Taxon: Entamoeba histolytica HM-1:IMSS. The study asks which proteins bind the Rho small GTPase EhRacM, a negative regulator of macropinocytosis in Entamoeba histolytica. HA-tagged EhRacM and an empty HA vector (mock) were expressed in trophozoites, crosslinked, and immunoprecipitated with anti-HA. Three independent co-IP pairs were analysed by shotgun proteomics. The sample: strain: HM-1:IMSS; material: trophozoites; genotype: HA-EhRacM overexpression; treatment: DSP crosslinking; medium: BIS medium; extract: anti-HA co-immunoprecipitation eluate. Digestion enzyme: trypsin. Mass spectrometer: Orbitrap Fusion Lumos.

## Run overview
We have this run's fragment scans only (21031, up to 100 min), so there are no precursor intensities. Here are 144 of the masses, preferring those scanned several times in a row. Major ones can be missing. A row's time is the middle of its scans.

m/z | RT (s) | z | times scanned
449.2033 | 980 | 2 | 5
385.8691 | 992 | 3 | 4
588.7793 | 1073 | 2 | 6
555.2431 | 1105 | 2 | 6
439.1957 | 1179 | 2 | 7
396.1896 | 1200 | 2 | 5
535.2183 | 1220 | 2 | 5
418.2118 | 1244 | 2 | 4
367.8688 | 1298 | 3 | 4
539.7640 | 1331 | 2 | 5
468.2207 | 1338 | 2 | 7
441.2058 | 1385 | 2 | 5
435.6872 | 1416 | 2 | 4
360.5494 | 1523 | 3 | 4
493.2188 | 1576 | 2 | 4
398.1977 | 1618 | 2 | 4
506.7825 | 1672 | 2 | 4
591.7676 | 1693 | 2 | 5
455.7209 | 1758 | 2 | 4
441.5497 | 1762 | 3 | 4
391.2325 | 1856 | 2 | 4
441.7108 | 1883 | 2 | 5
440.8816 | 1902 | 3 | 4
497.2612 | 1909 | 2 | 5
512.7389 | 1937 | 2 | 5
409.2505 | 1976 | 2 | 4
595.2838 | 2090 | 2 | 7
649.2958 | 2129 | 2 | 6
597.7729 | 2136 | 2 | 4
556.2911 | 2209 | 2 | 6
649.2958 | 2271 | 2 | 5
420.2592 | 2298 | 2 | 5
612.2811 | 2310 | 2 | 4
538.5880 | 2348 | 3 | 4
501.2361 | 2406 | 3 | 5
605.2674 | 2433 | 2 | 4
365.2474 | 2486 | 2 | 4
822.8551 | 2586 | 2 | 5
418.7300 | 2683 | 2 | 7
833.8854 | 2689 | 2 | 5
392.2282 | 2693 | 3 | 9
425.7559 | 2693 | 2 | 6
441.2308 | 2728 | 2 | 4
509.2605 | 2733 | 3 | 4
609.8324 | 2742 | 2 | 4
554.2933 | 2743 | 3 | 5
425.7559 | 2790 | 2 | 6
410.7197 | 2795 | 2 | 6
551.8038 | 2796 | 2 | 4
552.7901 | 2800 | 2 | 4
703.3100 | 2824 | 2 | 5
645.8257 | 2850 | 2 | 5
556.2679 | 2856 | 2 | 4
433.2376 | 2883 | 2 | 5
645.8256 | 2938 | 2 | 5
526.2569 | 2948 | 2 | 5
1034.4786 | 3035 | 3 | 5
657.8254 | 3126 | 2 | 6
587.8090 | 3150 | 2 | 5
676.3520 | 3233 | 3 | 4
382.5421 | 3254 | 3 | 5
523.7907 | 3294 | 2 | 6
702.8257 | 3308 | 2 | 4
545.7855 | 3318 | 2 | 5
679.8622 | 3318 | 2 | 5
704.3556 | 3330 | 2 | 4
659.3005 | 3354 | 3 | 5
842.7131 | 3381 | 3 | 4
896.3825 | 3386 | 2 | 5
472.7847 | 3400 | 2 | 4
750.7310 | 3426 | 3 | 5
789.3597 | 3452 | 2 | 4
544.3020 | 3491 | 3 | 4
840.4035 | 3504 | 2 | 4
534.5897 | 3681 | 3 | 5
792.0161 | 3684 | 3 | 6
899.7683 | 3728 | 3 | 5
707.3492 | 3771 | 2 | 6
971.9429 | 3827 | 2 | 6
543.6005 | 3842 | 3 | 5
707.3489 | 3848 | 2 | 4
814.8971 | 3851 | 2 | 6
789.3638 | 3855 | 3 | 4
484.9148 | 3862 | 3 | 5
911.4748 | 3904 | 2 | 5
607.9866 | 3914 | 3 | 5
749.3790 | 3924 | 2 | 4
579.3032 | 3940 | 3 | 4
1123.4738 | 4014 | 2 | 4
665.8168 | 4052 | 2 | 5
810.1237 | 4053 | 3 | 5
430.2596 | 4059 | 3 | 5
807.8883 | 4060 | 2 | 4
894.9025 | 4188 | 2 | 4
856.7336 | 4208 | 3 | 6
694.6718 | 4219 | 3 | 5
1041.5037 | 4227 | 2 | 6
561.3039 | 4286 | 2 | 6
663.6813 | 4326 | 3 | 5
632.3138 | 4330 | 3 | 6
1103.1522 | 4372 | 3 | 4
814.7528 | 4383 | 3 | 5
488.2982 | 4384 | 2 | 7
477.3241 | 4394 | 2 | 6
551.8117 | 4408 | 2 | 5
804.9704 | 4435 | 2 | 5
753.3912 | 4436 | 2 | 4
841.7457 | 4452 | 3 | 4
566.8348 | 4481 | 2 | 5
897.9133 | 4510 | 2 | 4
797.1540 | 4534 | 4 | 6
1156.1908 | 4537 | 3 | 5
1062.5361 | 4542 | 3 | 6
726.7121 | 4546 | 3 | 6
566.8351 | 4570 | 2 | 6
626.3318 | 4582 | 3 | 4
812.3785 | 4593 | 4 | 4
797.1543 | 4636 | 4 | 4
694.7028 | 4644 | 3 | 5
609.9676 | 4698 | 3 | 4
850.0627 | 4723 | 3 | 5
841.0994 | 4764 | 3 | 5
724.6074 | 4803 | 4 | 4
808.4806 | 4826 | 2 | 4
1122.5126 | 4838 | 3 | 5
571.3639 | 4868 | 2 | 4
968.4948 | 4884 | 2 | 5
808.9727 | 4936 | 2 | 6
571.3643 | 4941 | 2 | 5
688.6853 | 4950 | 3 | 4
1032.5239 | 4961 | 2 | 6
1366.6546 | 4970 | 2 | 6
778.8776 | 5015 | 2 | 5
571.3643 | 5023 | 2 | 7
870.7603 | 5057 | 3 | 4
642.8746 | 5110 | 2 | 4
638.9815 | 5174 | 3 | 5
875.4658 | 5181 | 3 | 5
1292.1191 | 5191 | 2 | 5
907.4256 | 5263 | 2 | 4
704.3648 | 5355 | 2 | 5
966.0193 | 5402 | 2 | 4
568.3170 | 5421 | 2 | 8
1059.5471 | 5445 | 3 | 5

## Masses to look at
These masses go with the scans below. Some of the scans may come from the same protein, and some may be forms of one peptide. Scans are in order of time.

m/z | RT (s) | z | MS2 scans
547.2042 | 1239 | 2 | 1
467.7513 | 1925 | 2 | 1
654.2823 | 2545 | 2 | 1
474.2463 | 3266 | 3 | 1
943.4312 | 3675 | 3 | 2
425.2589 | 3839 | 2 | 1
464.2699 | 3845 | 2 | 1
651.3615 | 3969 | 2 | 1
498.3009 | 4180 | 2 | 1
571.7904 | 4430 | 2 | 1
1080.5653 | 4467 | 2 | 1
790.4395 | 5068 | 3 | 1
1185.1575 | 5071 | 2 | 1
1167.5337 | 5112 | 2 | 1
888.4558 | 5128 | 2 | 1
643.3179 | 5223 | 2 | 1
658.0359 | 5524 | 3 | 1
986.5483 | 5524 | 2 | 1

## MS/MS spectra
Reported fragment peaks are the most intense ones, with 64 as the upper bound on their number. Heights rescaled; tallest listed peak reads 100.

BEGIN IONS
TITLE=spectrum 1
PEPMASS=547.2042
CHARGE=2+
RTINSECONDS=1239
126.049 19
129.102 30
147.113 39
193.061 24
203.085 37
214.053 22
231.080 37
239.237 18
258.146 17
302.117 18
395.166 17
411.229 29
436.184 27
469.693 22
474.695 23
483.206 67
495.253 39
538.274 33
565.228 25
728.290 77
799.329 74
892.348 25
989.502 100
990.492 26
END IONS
Annotated peaks: 147.113: y1 | 436.184: y3 | 565.228: y4 | 728.290: y5 | 799.329: y6 | 129.102: y1-H2O | 258.146: y2-H2O | 231.080: b2-CH4SO | 302.117: b3-CH4SO
ID: M[+15.9949]M[+15.9949]AYEC[+57.0215]EK, confident

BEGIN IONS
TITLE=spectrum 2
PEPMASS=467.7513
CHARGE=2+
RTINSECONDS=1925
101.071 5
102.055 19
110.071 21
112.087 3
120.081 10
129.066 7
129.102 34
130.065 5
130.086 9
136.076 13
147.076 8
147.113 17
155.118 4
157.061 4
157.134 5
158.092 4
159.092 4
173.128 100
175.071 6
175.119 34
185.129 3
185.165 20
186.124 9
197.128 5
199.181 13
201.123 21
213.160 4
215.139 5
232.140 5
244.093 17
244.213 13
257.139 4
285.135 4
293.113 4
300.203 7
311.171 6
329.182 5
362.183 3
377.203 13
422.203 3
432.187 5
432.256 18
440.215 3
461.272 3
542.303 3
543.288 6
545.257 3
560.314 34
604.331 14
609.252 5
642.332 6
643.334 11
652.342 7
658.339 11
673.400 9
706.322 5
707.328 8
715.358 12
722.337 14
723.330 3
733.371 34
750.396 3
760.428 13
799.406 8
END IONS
Annotated peaks: 175.119: y1 | 232.140: y2 | 432.256: y4 | 560.314: y5 | 673.400: y6 | 760.428: y7 | 175.071: b2 | 158.092: y1-NH3 | 542.303: y5-H2O | 543.288: y5-NH3 | 157.061: b2-H2O | 244.093: b3-H2O | 147.076: a2 | 311.171: internal-SIQ-H2O | 329.182: internal-SIQ | 101.071: Q immonium | 112.087: R-NH3 immonium
ID: SSSIQSIGR, confident

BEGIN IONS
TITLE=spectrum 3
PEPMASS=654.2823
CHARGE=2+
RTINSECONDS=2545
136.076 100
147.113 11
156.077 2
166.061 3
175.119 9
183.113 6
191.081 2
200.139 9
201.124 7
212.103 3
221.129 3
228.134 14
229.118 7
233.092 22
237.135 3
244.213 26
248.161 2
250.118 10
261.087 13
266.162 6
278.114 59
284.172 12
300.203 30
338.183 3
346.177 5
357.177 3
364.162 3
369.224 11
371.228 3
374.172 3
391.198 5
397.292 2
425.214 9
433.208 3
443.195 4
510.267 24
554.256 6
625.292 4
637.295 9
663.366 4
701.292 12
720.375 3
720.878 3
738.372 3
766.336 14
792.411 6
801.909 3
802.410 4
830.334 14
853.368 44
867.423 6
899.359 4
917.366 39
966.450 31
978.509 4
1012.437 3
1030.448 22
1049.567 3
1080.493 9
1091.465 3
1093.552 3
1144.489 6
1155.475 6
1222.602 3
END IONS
Annotated peaks: 175.119: y1 | 338.183: y2 | 425.214: y3 | 554.256: y4 | 701.292: y5 | 830.334: y6 | 917.366: y7 | 1030.448: y8 | 1144.489: y9 | 278.114: b2 | 391.198: b3 | 637.295: y5-CH4SO | 766.336: y6-CH4SO | 853.368: y7-CH4SO | 899.359: y7-H2O | 966.450: y8-CH4SO | 1012.437: y8-H2O | 1080.493: y9-CH4SO | 261.087: b2-NH3 | 374.172: b3-NH3 | 250.118: a2 | 183.113: internal-LS-H2O | 200.139: internal-NL-CO | 201.124: internal-LS | 228.134: internal-NL | 136.076: Y immonium
ID: YNLSEM[+15.9949]ESYR, confident

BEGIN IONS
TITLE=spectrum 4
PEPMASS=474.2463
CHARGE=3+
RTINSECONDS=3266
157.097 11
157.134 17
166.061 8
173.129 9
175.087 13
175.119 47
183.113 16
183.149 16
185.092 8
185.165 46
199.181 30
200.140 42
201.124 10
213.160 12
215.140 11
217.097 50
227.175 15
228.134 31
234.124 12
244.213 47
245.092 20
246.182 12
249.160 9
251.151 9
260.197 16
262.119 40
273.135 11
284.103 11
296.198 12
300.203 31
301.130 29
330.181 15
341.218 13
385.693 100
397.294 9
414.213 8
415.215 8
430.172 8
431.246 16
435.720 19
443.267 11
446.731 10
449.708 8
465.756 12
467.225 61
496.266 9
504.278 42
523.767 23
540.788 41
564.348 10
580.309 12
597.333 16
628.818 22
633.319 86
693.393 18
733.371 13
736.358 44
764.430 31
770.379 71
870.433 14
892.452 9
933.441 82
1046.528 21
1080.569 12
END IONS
Annotated peaks: 175.119: y1 | 504.278: y4 | 633.319: y5 | 770.379: y6 | 385.693: y6++ | 933.441: y7 | 467.225: y7++ | 1046.528: y8 | 523.767: y8++ | 580.309: y9++ | 262.119: b2 | 628.818: y10-NH3++ | 245.092: b2-NH3 | 234.124: a2 | 173.129: internal-TV-CO | 183.113: internal-TV-H2O | 199.181: internal-LI-CO | 200.140: internal-NL-CO | 201.124: internal-TV | 227.175: internal-LI | 228.134: internal-NL | 273.135: internal-YH-CO | 301.130: internal-YH | 341.218: internal-NLI | 414.213: internal-IYH | 430.172: internal-YHE
ID: FNLIYHETVER, confident

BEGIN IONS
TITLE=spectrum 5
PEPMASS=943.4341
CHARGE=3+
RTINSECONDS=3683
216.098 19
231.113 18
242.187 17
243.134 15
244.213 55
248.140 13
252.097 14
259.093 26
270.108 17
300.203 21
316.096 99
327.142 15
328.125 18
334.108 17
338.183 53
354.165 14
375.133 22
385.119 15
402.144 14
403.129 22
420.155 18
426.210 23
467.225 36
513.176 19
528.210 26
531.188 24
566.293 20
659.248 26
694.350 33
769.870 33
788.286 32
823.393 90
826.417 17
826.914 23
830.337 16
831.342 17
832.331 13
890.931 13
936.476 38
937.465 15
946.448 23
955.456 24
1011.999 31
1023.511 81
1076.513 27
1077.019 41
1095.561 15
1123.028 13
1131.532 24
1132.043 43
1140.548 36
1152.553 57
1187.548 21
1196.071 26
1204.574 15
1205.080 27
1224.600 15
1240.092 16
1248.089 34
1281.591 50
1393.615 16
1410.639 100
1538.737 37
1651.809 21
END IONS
Annotated peaks: 338.183: y2 | 467.225: y3 | 566.293: y4 | 694.350: y5 | 823.393: y6 | 936.476: y7 | 1023.511: y8 | 1152.553: y9 | 1281.591: y10 | 1410.639: y11 | 1538.737: y12 | 769.870: y12++ | 1651.809: y13 | 826.417: y13++ | 890.931: y14++ | 955.456: y15++ | 1011.999: y16++ | 1076.513: y17++ | 1140.548: y18++ | 1204.574: y19++ | 1248.089: y20++ | 334.108: b3 | 1393.615: y11-NH3 | 946.448: y15-H2O++ | 1131.532: y18-H2O++ | 1132.043: y18-NH3++ | 1196.071: y19-NH3++ | 270.108: b3-CH4SO | 316.096: b3-H2O | 403.129: b4-H2O | 531.188: b5-H2O | 659.248: b6-H2O | 788.286: b7-H2O | 216.098: internal-SQ | 242.187: internal-LK | 243.134: internal-EI | 259.093: internal-EE | 420.155: internal-GM[+15.9949]SQ | 826.914: y13++ isotope | 1077.019: y17++ isotope | 1205.080: y19++ isotope
ID: EGM[+15.9949]SQQEIEELKEEESIEQVEYR, confident

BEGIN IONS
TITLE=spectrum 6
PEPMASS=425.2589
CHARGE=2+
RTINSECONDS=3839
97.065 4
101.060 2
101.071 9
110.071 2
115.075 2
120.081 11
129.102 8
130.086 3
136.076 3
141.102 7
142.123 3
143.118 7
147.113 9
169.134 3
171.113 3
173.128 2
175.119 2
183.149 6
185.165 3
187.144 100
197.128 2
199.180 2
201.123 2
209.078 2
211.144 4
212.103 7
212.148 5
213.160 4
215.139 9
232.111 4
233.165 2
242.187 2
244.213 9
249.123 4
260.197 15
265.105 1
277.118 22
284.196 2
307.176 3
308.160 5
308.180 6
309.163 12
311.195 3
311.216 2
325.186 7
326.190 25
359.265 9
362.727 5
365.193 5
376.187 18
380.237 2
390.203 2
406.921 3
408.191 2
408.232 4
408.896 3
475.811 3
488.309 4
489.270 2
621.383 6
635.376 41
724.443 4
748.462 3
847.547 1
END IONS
Annotated peaks: 147.113: y1 | 260.197: y2 | 359.265: y3 | 488.309: y4 | 635.376: y5 | 748.462: y6 | 215.139: b2 | 129.102: y1-H2O | 130.086: y1-NH3 | 242.187: y2-H2O | 197.128: b2-H2O | 187.144: a2 | 185.165: internal-VL-CO | 213.160: internal-VL | 249.123: internal-FE-CO | 277.118: internal-FE | 376.187: internal-FEV | 390.203: internal-IFE | 489.270: internal-IFEV | 120.081: F immonium
ID: TIFEVLK, confident

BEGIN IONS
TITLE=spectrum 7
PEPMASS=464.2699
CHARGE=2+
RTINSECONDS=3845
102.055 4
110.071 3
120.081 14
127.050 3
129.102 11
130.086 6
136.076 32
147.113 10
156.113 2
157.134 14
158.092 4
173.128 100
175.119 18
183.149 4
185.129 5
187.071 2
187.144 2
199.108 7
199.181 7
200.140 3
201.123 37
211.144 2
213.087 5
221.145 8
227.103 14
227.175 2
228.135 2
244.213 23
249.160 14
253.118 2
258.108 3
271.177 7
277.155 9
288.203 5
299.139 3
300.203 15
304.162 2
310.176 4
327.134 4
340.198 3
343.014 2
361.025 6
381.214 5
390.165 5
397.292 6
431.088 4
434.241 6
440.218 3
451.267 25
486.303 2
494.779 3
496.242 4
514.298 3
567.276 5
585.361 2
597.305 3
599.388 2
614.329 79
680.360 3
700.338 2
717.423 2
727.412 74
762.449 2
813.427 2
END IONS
Annotated peaks: 175.119: y1 | 288.203: y2 | 451.267: y3 | 614.329: y4 | 727.412: y5 | 201.123: b2 | 158.092: y1-NH3 | 271.177: y2-NH3 | 434.241: y3-NH3 | 597.305: y4-NH3 | 173.128: a2 | 199.181: internal-LI-CO | 227.175: internal-LI | 249.160: internal-IY-CO | 277.155: internal-IY | 299.139: internal-YY-CO | 327.134: internal-YY | 440.218: internal-IYY | 136.076: Y immonium
ID: SLIYYLR, confident

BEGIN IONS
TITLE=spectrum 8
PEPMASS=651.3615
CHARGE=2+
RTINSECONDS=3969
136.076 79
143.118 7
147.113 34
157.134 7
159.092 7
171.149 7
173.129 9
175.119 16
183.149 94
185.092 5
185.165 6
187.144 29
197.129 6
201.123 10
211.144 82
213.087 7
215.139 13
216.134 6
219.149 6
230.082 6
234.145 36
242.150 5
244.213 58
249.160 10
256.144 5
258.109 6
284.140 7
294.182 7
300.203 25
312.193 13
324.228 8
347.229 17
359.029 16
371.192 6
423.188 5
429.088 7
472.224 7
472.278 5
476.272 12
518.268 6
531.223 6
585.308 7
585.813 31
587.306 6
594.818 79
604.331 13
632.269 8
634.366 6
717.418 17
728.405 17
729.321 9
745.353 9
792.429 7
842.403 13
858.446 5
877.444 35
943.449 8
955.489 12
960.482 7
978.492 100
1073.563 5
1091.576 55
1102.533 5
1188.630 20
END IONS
Annotated peaks: 147.113: y1 | 234.145: y2 | 347.229: y3 | 476.272: y4 | 604.331: y5 | 717.418: y6 | 877.444: y7 | 978.492: y8 | 1091.576: y9 | 1188.630: y10 | 594.818: y10++ | 211.144: b2 | 324.228: b3 | 585.308: b5 | 955.489: b8 | 216.134: y2-H2O | 587.306: y5-NH3 | 960.482: y8-H2O | 1073.563: y9-H2O | 585.813: y10-H2O++ | 183.149: a2 | 173.129: internal-LS-CO | 187.144: internal-LT-CO | 197.129: internal-LT-H2O | 201.123: internal-LS | 215.139: internal-LT | 242.150: internal-LQ | 258.109: internal-QE | 294.182: internal-PLT-H2O | 312.193: internal-PLT | 371.192: internal-LQE | 472.224: internal-PLTC[+57.0215] | 531.223: internal-C[+57.0215]LQE
ID: LPLTC[+57.0215]LQELSK, confident

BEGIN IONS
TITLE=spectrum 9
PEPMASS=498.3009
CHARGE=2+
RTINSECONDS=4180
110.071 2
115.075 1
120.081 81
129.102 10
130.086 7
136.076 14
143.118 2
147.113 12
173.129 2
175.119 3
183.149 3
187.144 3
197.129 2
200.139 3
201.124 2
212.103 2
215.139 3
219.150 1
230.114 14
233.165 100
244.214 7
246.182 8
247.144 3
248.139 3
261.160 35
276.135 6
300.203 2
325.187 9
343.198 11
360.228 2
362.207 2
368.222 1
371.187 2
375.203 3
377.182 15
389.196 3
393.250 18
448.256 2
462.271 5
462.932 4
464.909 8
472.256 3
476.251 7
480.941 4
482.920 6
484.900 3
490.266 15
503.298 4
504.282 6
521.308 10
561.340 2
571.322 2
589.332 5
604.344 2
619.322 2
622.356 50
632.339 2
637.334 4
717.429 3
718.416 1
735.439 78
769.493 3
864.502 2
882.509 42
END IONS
Annotated peaks: 147.113: y1 | 246.182: y2 | 393.250: y3 | 521.308: y4 | 622.356: y5 | 735.439: y6 | 368.222: y6++ | 882.509: y7 | 261.160: b2 | 129.102: y1-H2O | 130.086: y1-NH3 | 503.298: y4-H2O | 504.282: y4-NH3 | 604.344: y5-H2O | 717.429: y6-H2O | 718.416: y6-NH3 | 864.502: y7-H2O | 233.165: a2 | 187.144: internal-IT-CO | 197.129: internal-IT-H2O | 212.103: internal-TQ-H2O | 215.139: internal-IT | 219.150: internal-FV-CO | 230.114: internal-TQ | 247.144: internal-FV | 248.139: internal-QF-CO | 276.135: internal-QF | 325.187: internal-ITQ-H2O | 343.198: internal-ITQ | 362.207: internal-FIT | 375.203: internal-QFV | 377.182: internal-TQF | 476.251: internal-TQFV | 490.266: internal-FITQ | 120.081: F immonium
ID: IFITQFVK, confident

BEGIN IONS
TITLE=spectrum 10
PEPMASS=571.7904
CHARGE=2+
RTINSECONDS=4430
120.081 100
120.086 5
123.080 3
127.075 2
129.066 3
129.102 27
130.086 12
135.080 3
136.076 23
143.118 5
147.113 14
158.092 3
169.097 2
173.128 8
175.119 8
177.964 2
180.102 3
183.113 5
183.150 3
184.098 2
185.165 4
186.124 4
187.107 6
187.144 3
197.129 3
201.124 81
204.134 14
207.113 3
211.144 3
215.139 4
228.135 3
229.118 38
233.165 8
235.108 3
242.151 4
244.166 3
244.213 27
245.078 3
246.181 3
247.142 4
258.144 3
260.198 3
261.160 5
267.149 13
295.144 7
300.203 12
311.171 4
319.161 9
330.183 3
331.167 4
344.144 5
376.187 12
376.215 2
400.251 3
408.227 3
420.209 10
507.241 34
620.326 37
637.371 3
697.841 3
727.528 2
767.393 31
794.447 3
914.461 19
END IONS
Annotated peaks: 147.113: y1 | 204.134: y2 | 319.161: y3 | 420.209: y4 | 507.241: y5 | 620.326: y6 | 767.393: y7 | 914.461: y8 | 229.118: b2 | 376.187: b3 | 129.102: y1-H2O | 130.086: y1-NH3 | 186.124: y2-H2O | 187.107: y2-NH3 | 201.124: a2 | 233.165: internal-LF-CO | 261.160: internal-LF | 267.149: internal-FF-CO | 295.144: internal-FF | 408.227: internal-LFF | 120.081: F immonium
ID: DLFFISTDGK, confident

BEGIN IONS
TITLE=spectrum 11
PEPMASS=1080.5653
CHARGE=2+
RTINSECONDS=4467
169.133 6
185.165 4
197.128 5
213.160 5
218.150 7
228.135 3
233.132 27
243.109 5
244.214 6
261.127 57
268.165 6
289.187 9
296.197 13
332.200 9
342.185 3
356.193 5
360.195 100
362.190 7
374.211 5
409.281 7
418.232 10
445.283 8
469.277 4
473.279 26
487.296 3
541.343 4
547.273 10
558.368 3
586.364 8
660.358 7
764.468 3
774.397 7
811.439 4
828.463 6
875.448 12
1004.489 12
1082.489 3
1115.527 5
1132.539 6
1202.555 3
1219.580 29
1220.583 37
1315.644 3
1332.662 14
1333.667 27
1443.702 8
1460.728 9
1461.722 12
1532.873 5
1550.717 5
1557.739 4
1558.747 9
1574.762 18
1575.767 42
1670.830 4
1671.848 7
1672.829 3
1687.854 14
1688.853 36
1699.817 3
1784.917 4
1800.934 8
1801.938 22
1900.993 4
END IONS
Annotated peaks: 218.150: y2 | 289.187: y3 | 418.232: y4 | 547.273: y5 | 660.358: y6 | 774.397: y7 | 875.448: y8 | 1004.489: y9 | 1132.539: y10 | 1219.580: y11 | 1332.662: y12 | 1460.728: y13 | 1574.762: y14 | 1687.854: y15 | 1800.934: y16 | 261.127: b2 | 360.195: b3 | 473.279: b4 | 586.364: b5 | 828.463: b7 | 1115.527: y10-NH3 | 1202.555: y11-NH3 | 1315.644: y12-NH3 | 1443.702: y13-NH3 | 1557.739: y14-NH3 | 1670.830: y15-NH3 | 197.128: b2-CH4SO | 296.197: b3-CH4SO | 342.185: b3-H2O | 409.281: b4-CH4SO | 764.468: b7-CH4SO | 811.439: b7-NH3 | 233.132: a2 | 332.200: a3 | 445.283: a4 | 558.368: a5 | 185.165: internal-LV-CO | 213.160: internal-LV | 228.135: internal-LN | 243.109: internal-NQ | 356.193: internal-LNQ | 469.277: internal-ILNQ | 1220.583: y11 isotope | 1461.722: y13 isotope
ID: M[+15.9949]LVILNQLSQETNLEEAAK, confident

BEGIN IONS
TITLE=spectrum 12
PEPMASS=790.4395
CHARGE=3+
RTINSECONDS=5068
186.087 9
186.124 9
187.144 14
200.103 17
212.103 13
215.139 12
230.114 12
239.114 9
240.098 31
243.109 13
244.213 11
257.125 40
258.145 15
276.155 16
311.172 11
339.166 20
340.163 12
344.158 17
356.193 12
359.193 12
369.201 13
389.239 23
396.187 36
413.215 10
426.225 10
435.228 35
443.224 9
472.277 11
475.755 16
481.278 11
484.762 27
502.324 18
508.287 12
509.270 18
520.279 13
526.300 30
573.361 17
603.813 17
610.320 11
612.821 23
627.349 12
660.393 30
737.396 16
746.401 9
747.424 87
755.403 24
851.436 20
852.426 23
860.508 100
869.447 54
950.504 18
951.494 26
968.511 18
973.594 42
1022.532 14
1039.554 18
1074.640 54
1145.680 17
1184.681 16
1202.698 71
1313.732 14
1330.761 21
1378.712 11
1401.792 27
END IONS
Annotated peaks: 276.155: y2 | 389.239: y3 | 502.324: y4 | 573.361: y5 | 660.393: y6 | 747.424: y7 | 860.508: y8 | 973.594: y9 | 1074.640: y10 | 1145.680: y11 | 1202.698: y12 | 1330.761: y13 | 1401.792: y14 | 257.125: b2 | 356.193: b3 | 413.215: b4 | 526.300: b5 | 627.349: b6 | 755.403: b7 | 869.447: b8 | 968.511: b9 | 1039.554: b10 | 258.145: y2-H2O | 1184.681: y12-H2O | 1313.732: y13-NH3 | 239.114: b2-H2O | 240.098: b2-NH3 | 339.166: b3-NH3 | 396.187: b4-NH3 | 508.287: b5-H2O | 509.270: b5-NH3 | 610.320: b6-NH3 | 737.396: b7-H2O | 851.436: b8-H2O | 852.426: b8-NH3 | 950.504: b9-H2O | 951.494: b9-NH3 | 1022.532: b10-NH3 | 1378.712: b14-H2O | 186.087: internal-QG | 187.144: internal-LT-CO | 200.103: internal-AQ | 212.103: internal-TQ-H2O | 215.139: internal-LT | 230.114: internal-TQ | 243.109: internal-QN | 344.158: internal-TQN | 359.193: internal-LSSA | 443.224: internal-TQNV
ID: QQVGLTQNVAQGATILSSALLEK, confident

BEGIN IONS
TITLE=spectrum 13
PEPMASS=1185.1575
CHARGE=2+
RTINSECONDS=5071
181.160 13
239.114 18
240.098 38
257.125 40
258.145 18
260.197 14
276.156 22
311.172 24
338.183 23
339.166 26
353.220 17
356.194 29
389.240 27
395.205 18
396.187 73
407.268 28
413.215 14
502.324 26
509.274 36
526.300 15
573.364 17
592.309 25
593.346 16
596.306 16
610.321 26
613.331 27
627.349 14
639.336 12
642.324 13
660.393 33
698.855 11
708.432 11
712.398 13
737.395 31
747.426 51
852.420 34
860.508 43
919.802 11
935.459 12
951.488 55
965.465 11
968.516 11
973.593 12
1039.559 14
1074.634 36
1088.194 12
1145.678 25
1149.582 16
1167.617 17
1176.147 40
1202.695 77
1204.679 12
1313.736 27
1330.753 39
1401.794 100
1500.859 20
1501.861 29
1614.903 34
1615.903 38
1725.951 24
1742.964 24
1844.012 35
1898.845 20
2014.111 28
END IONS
The same neutral mass as scan 12, at another charge and at about the same time. Shared peaks include scan 12's y7, y8, y9, y10, y11, y12, y13 and y14.
Annotated peaks: 276.156: y2 | 389.240: y3 | 502.324: y4 | 573.364: y5 | 660.393: y6 | 747.426: y7 | 860.508: y8 | 973.593: y9 | 1074.634: y10 | 1145.678: y11 | 1202.695: y12 | 1330.753: y13 | 1401.794: y14 | 1500.859: y15 | 1614.903: y16 | 1742.964: y17 | 1844.012: y18 | 2014.111: y20 | 257.125: b2 | 356.194: b3 | 413.215: b4 | 526.300: b5 | 627.349: b6 | 968.516: b9 | 1039.559: b10 | 1167.617: b11 | 258.145: y2-H2O | 593.346: y12-NH3++ | 1313.736: y13-NH3 | 1725.951: y17-NH3 | 239.114: b2-H2O | 240.098: b2-NH3 | 338.183: b3-H2O | 339.166: b3-NH3 | 395.205: b4-H2O | 396.187: b4-NH3 | 509.274: b5-NH3 | 610.321: b6-NH3 | 737.395: b7-H2O | 852.420: b8-NH3 | 951.488: b9-NH3 | 1176.147: prec-H2O++ | 1501.861: y15 isotope | 1615.903: y16 isotope
ID: QQVGLTQNVAQGATILSSALLEK, confident

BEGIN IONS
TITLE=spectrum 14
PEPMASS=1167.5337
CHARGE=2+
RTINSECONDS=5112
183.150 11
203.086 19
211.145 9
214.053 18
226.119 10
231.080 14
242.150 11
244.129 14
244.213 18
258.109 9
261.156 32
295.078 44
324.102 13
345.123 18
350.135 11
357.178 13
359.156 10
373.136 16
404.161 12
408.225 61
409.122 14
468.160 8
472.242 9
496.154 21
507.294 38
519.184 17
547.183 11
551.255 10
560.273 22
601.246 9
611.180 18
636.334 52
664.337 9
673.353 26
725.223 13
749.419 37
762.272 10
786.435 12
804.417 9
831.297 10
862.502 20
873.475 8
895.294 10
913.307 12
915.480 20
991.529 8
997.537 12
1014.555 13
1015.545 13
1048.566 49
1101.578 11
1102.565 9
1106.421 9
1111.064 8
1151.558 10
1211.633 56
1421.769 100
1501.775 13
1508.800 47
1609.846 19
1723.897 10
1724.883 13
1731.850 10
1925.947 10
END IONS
Annotated peaks: 261.156: y2 | 408.225: y3 | 507.294: y4 | 636.334: y5 | 749.419: y6 | 862.502: y7 | 1048.566: y9 | 1211.633: y10 | 1421.769: y12 | 1508.800: y13 | 1609.846: y14 | 1723.897: y15 | 1925.947: y17 | 295.078: b2 | 409.122: b3 | 496.154: b4 | 611.180: b5 | 725.223: b6 | 913.307: b8 | 244.129: y2-NH3 | 231.080: b2-CH4SO | 345.123: b3-CH4SO | 547.183: b5-CH4SO | 762.272: b7-CH4SO | 895.294: b8-H2O | 1106.421: b10-NH3 | 468.160: a4 | 183.150: internal-PI-CO | 211.145: internal-PI | 350.135: internal-YGE | 560.273: internal-PIYGE | 673.353: internal-PIYGEI
ID: M[+15.9949]M[+15.9949]NSDNTSPIYGEIIEVFNK, confident

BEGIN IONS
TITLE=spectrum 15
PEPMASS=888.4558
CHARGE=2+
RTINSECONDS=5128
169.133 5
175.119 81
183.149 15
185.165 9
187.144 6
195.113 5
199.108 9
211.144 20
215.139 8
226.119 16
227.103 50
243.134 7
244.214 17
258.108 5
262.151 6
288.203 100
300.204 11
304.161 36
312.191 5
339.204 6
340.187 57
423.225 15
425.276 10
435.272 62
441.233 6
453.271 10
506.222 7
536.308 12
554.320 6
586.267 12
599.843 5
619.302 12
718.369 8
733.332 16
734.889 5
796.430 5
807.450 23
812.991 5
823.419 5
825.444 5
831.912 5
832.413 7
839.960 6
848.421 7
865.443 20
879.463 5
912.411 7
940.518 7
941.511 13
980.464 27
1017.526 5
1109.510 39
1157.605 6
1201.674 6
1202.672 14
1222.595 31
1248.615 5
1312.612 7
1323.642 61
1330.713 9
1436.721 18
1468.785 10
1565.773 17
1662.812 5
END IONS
Annotated peaks: 175.119: y1 | 304.161: y2 | 506.222: y4 | 619.302: y5 | 718.369: y6 | 865.443: y7 | 980.464: y8 | 1109.510: y9 | 1222.595: y10 | 1323.642: y11 | 1436.721: y12 | 1565.773: y13 | 1662.812: y14 | 831.912: y14++ | 211.144: b2 | 340.187: b3 | 453.271: b4 | 554.320: b5 | 1157.605: b10 | 848.421: y7-NH3 | 536.308: b5-H2O | 183.149: a2 | 312.191: a3 | 425.276: a4 | 879.463: prec-H2O++ | 187.144: internal-IT-CO | 199.108: internal-PE-CO | 215.139: internal-IT | 227.103: internal-PE | 243.134: internal-EI | 441.233: internal-PEIT | 832.413: y14++ isotope
ID: LPEITLEDFVLSDER, confident

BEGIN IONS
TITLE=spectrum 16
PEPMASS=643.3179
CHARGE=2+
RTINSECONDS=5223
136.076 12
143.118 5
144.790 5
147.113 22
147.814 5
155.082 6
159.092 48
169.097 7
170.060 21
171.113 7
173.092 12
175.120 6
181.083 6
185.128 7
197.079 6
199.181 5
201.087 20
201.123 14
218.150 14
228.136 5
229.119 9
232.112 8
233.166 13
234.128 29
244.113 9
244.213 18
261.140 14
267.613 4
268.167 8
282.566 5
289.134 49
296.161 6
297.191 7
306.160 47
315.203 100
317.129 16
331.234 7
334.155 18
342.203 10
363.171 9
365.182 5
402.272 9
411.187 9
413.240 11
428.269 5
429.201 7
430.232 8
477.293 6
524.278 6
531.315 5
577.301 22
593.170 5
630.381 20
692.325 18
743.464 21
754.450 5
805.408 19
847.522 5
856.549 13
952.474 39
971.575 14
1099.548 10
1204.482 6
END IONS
Annotated peaks: 147.113: y1 | 218.150: y2 | 315.203: y3 | 430.232: y4 | 577.301: y5 | 692.325: y6 | 805.408: y7 | 952.474: y8 | 1099.548: y9 | 334.155: b2 | 201.123: y2-NH3 | 297.191: y3-H2O | 306.160: a2 | 169.097: internal-PA | 229.119: internal-ID | 159.092: W immonium
ID: WFFIDFDPAK, confident
Probably co-isolated: EALDLLVEAIAK, charge 2, m/z 642.87; its peaks: 201.087: b2 | 331.234: y3 | 402.272: y4 | 429.201: b4 | 531.315: y5 | 630.381: y6 | 743.464: y7 | 856.549: y8 | 971.575: y9

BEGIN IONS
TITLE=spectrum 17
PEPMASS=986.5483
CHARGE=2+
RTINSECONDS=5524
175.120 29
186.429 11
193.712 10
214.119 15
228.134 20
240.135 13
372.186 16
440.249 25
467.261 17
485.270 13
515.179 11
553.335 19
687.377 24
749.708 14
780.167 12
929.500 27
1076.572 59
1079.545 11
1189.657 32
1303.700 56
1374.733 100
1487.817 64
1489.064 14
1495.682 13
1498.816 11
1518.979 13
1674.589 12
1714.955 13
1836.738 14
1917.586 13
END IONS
Annotated peaks: 175.120: y1 | 687.377: y6 | 929.500: y8 | 1076.572: y9 | 1189.657: y10 | 1303.700: y11 | 1374.733: y12 | 1487.817: y13 | 1714.955: y15 | 372.186: b4 | 485.270: b5 | 240.135: b3-H2O | 467.261: b5-H2O | 214.119: internal-VN | 228.134: internal-NL
ID: GTVNLIANLFELGLVNER, confident

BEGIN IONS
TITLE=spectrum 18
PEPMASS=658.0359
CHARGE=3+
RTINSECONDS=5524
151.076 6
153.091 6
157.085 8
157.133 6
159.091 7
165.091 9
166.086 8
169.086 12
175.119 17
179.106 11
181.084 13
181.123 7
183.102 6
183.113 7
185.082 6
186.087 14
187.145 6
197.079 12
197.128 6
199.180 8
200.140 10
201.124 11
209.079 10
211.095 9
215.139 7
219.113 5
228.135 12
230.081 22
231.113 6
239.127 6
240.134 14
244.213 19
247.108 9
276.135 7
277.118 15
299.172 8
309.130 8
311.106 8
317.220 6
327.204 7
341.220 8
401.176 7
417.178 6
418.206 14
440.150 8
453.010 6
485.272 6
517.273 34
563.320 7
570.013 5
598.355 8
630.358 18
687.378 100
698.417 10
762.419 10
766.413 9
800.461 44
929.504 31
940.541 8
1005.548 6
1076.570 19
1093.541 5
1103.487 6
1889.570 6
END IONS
Same neutral mass as scan 17, at another charge and at about the same time. Shared peaks include that scan's b5, y1, y6, y8 and y9.
Annotated peaks: 175.119: y1 | 418.206: y3 | 517.273: y4 | 630.358: y5 | 687.378: y6 | 800.461: y7 | 929.504: y8 | 1076.570: y9 | 485.272: b5 | 598.355: b6 | 401.176: y3-NH3 | 240.134: b3-H2O | 766.413: b8-NH3 | 183.113: internal-TV-H2O | 186.087: internal-AN | 200.140: internal-NL-CO | 201.124: internal-TV | 228.135: internal-NL | 277.118: internal-FE | 299.172: internal-IAN | 327.204: internal-VNL | 341.220: internal-NLI
ID: GTVNLIANLFELGLVNER, confident

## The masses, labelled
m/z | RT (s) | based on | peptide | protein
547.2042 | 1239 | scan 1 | M[+15.9949]M[+15.9949]AYEC[+57.0215]EK | Protein kinase domain containing protein (C4M987)
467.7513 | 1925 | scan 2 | SSSIQSIGR | Protein kinase domain containing protein (C4M987)
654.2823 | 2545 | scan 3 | YNLSEM[+15.9949]ESYR | MIF4G domain-containing protein (C4M8H1)
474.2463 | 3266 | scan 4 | FNLIYHETVER | MIF4G domain-containing protein (C4M8H1)
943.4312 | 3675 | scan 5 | EGM[+15.9949]SQQEIEELKEEESIEQVEYR | MIF4G domain-containing protein (C4M8H1)
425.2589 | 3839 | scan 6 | TIFEVLK | Protein kinase domain containing protein (C4M987)
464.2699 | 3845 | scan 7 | SLIYYLR | MIF4G domain-containing protein (C4M8H1)
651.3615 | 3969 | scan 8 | LPLTC[+57.0215]LQELSK | MIF4G domain-containing protein (C4M8H1)
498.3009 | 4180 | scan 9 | IFITQFVK | MIF4G domain-containing protein (C4M8H1)
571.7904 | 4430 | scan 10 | DLFFISTDGK | Protein kinase domain containing protein (C4M987)
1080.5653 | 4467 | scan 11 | M[+15.9949]LVILNQLSQETNLEEAAK | MIF4G domain-containing protein (C4M8H1)
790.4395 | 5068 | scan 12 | QQVGLTQNVAQGATILSSALLEK | MIF4G domain-containing protein (C4M8H1)
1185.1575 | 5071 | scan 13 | QQVGLTQNVAQGATILSSALLEK | MIF4G domain-containing protein (C4M8H1)
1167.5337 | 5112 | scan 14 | M[+15.9949]M[+15.9949]NSDNTSPIYGEIIEVFNK | MIF4G domain-containing protein (C4M8H1)
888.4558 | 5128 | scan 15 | LPEITLEDFVLSDER | Protein kinase domain containing protein (C4M987)
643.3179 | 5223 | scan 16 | WFFIDFDPAK | Protein kinase domain containing protein (C4M987)
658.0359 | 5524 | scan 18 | GTVNLIANLFELGLVNER | MIF4G domain-containing protein (C4M8H1)
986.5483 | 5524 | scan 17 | GTVNLIANLFELGLVNER | MIF4G domain-containing protein (C4M8H1)

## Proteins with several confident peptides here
- Scans 1, 2, 6, 10, 15 and 16: 6 peptides of Protein kinase domain containing protein (EHI_119930, C4M987). These scans cover residues 118-132, 154-163, 233-242, 270-278, 526-533 and 644-650 of its 671 residues.
- Scans 3, 4, 5, 7, 8, 9, 11, 12, 13, 14, 17 and 18: 10 peptides of MIF4G domain-containing protein (EHI_063040, C4M8H1). These scans cover residues 399-408, 422-432, 462-487, 494-501, 522-544, 560-611 and 632-651 of its 738 residues.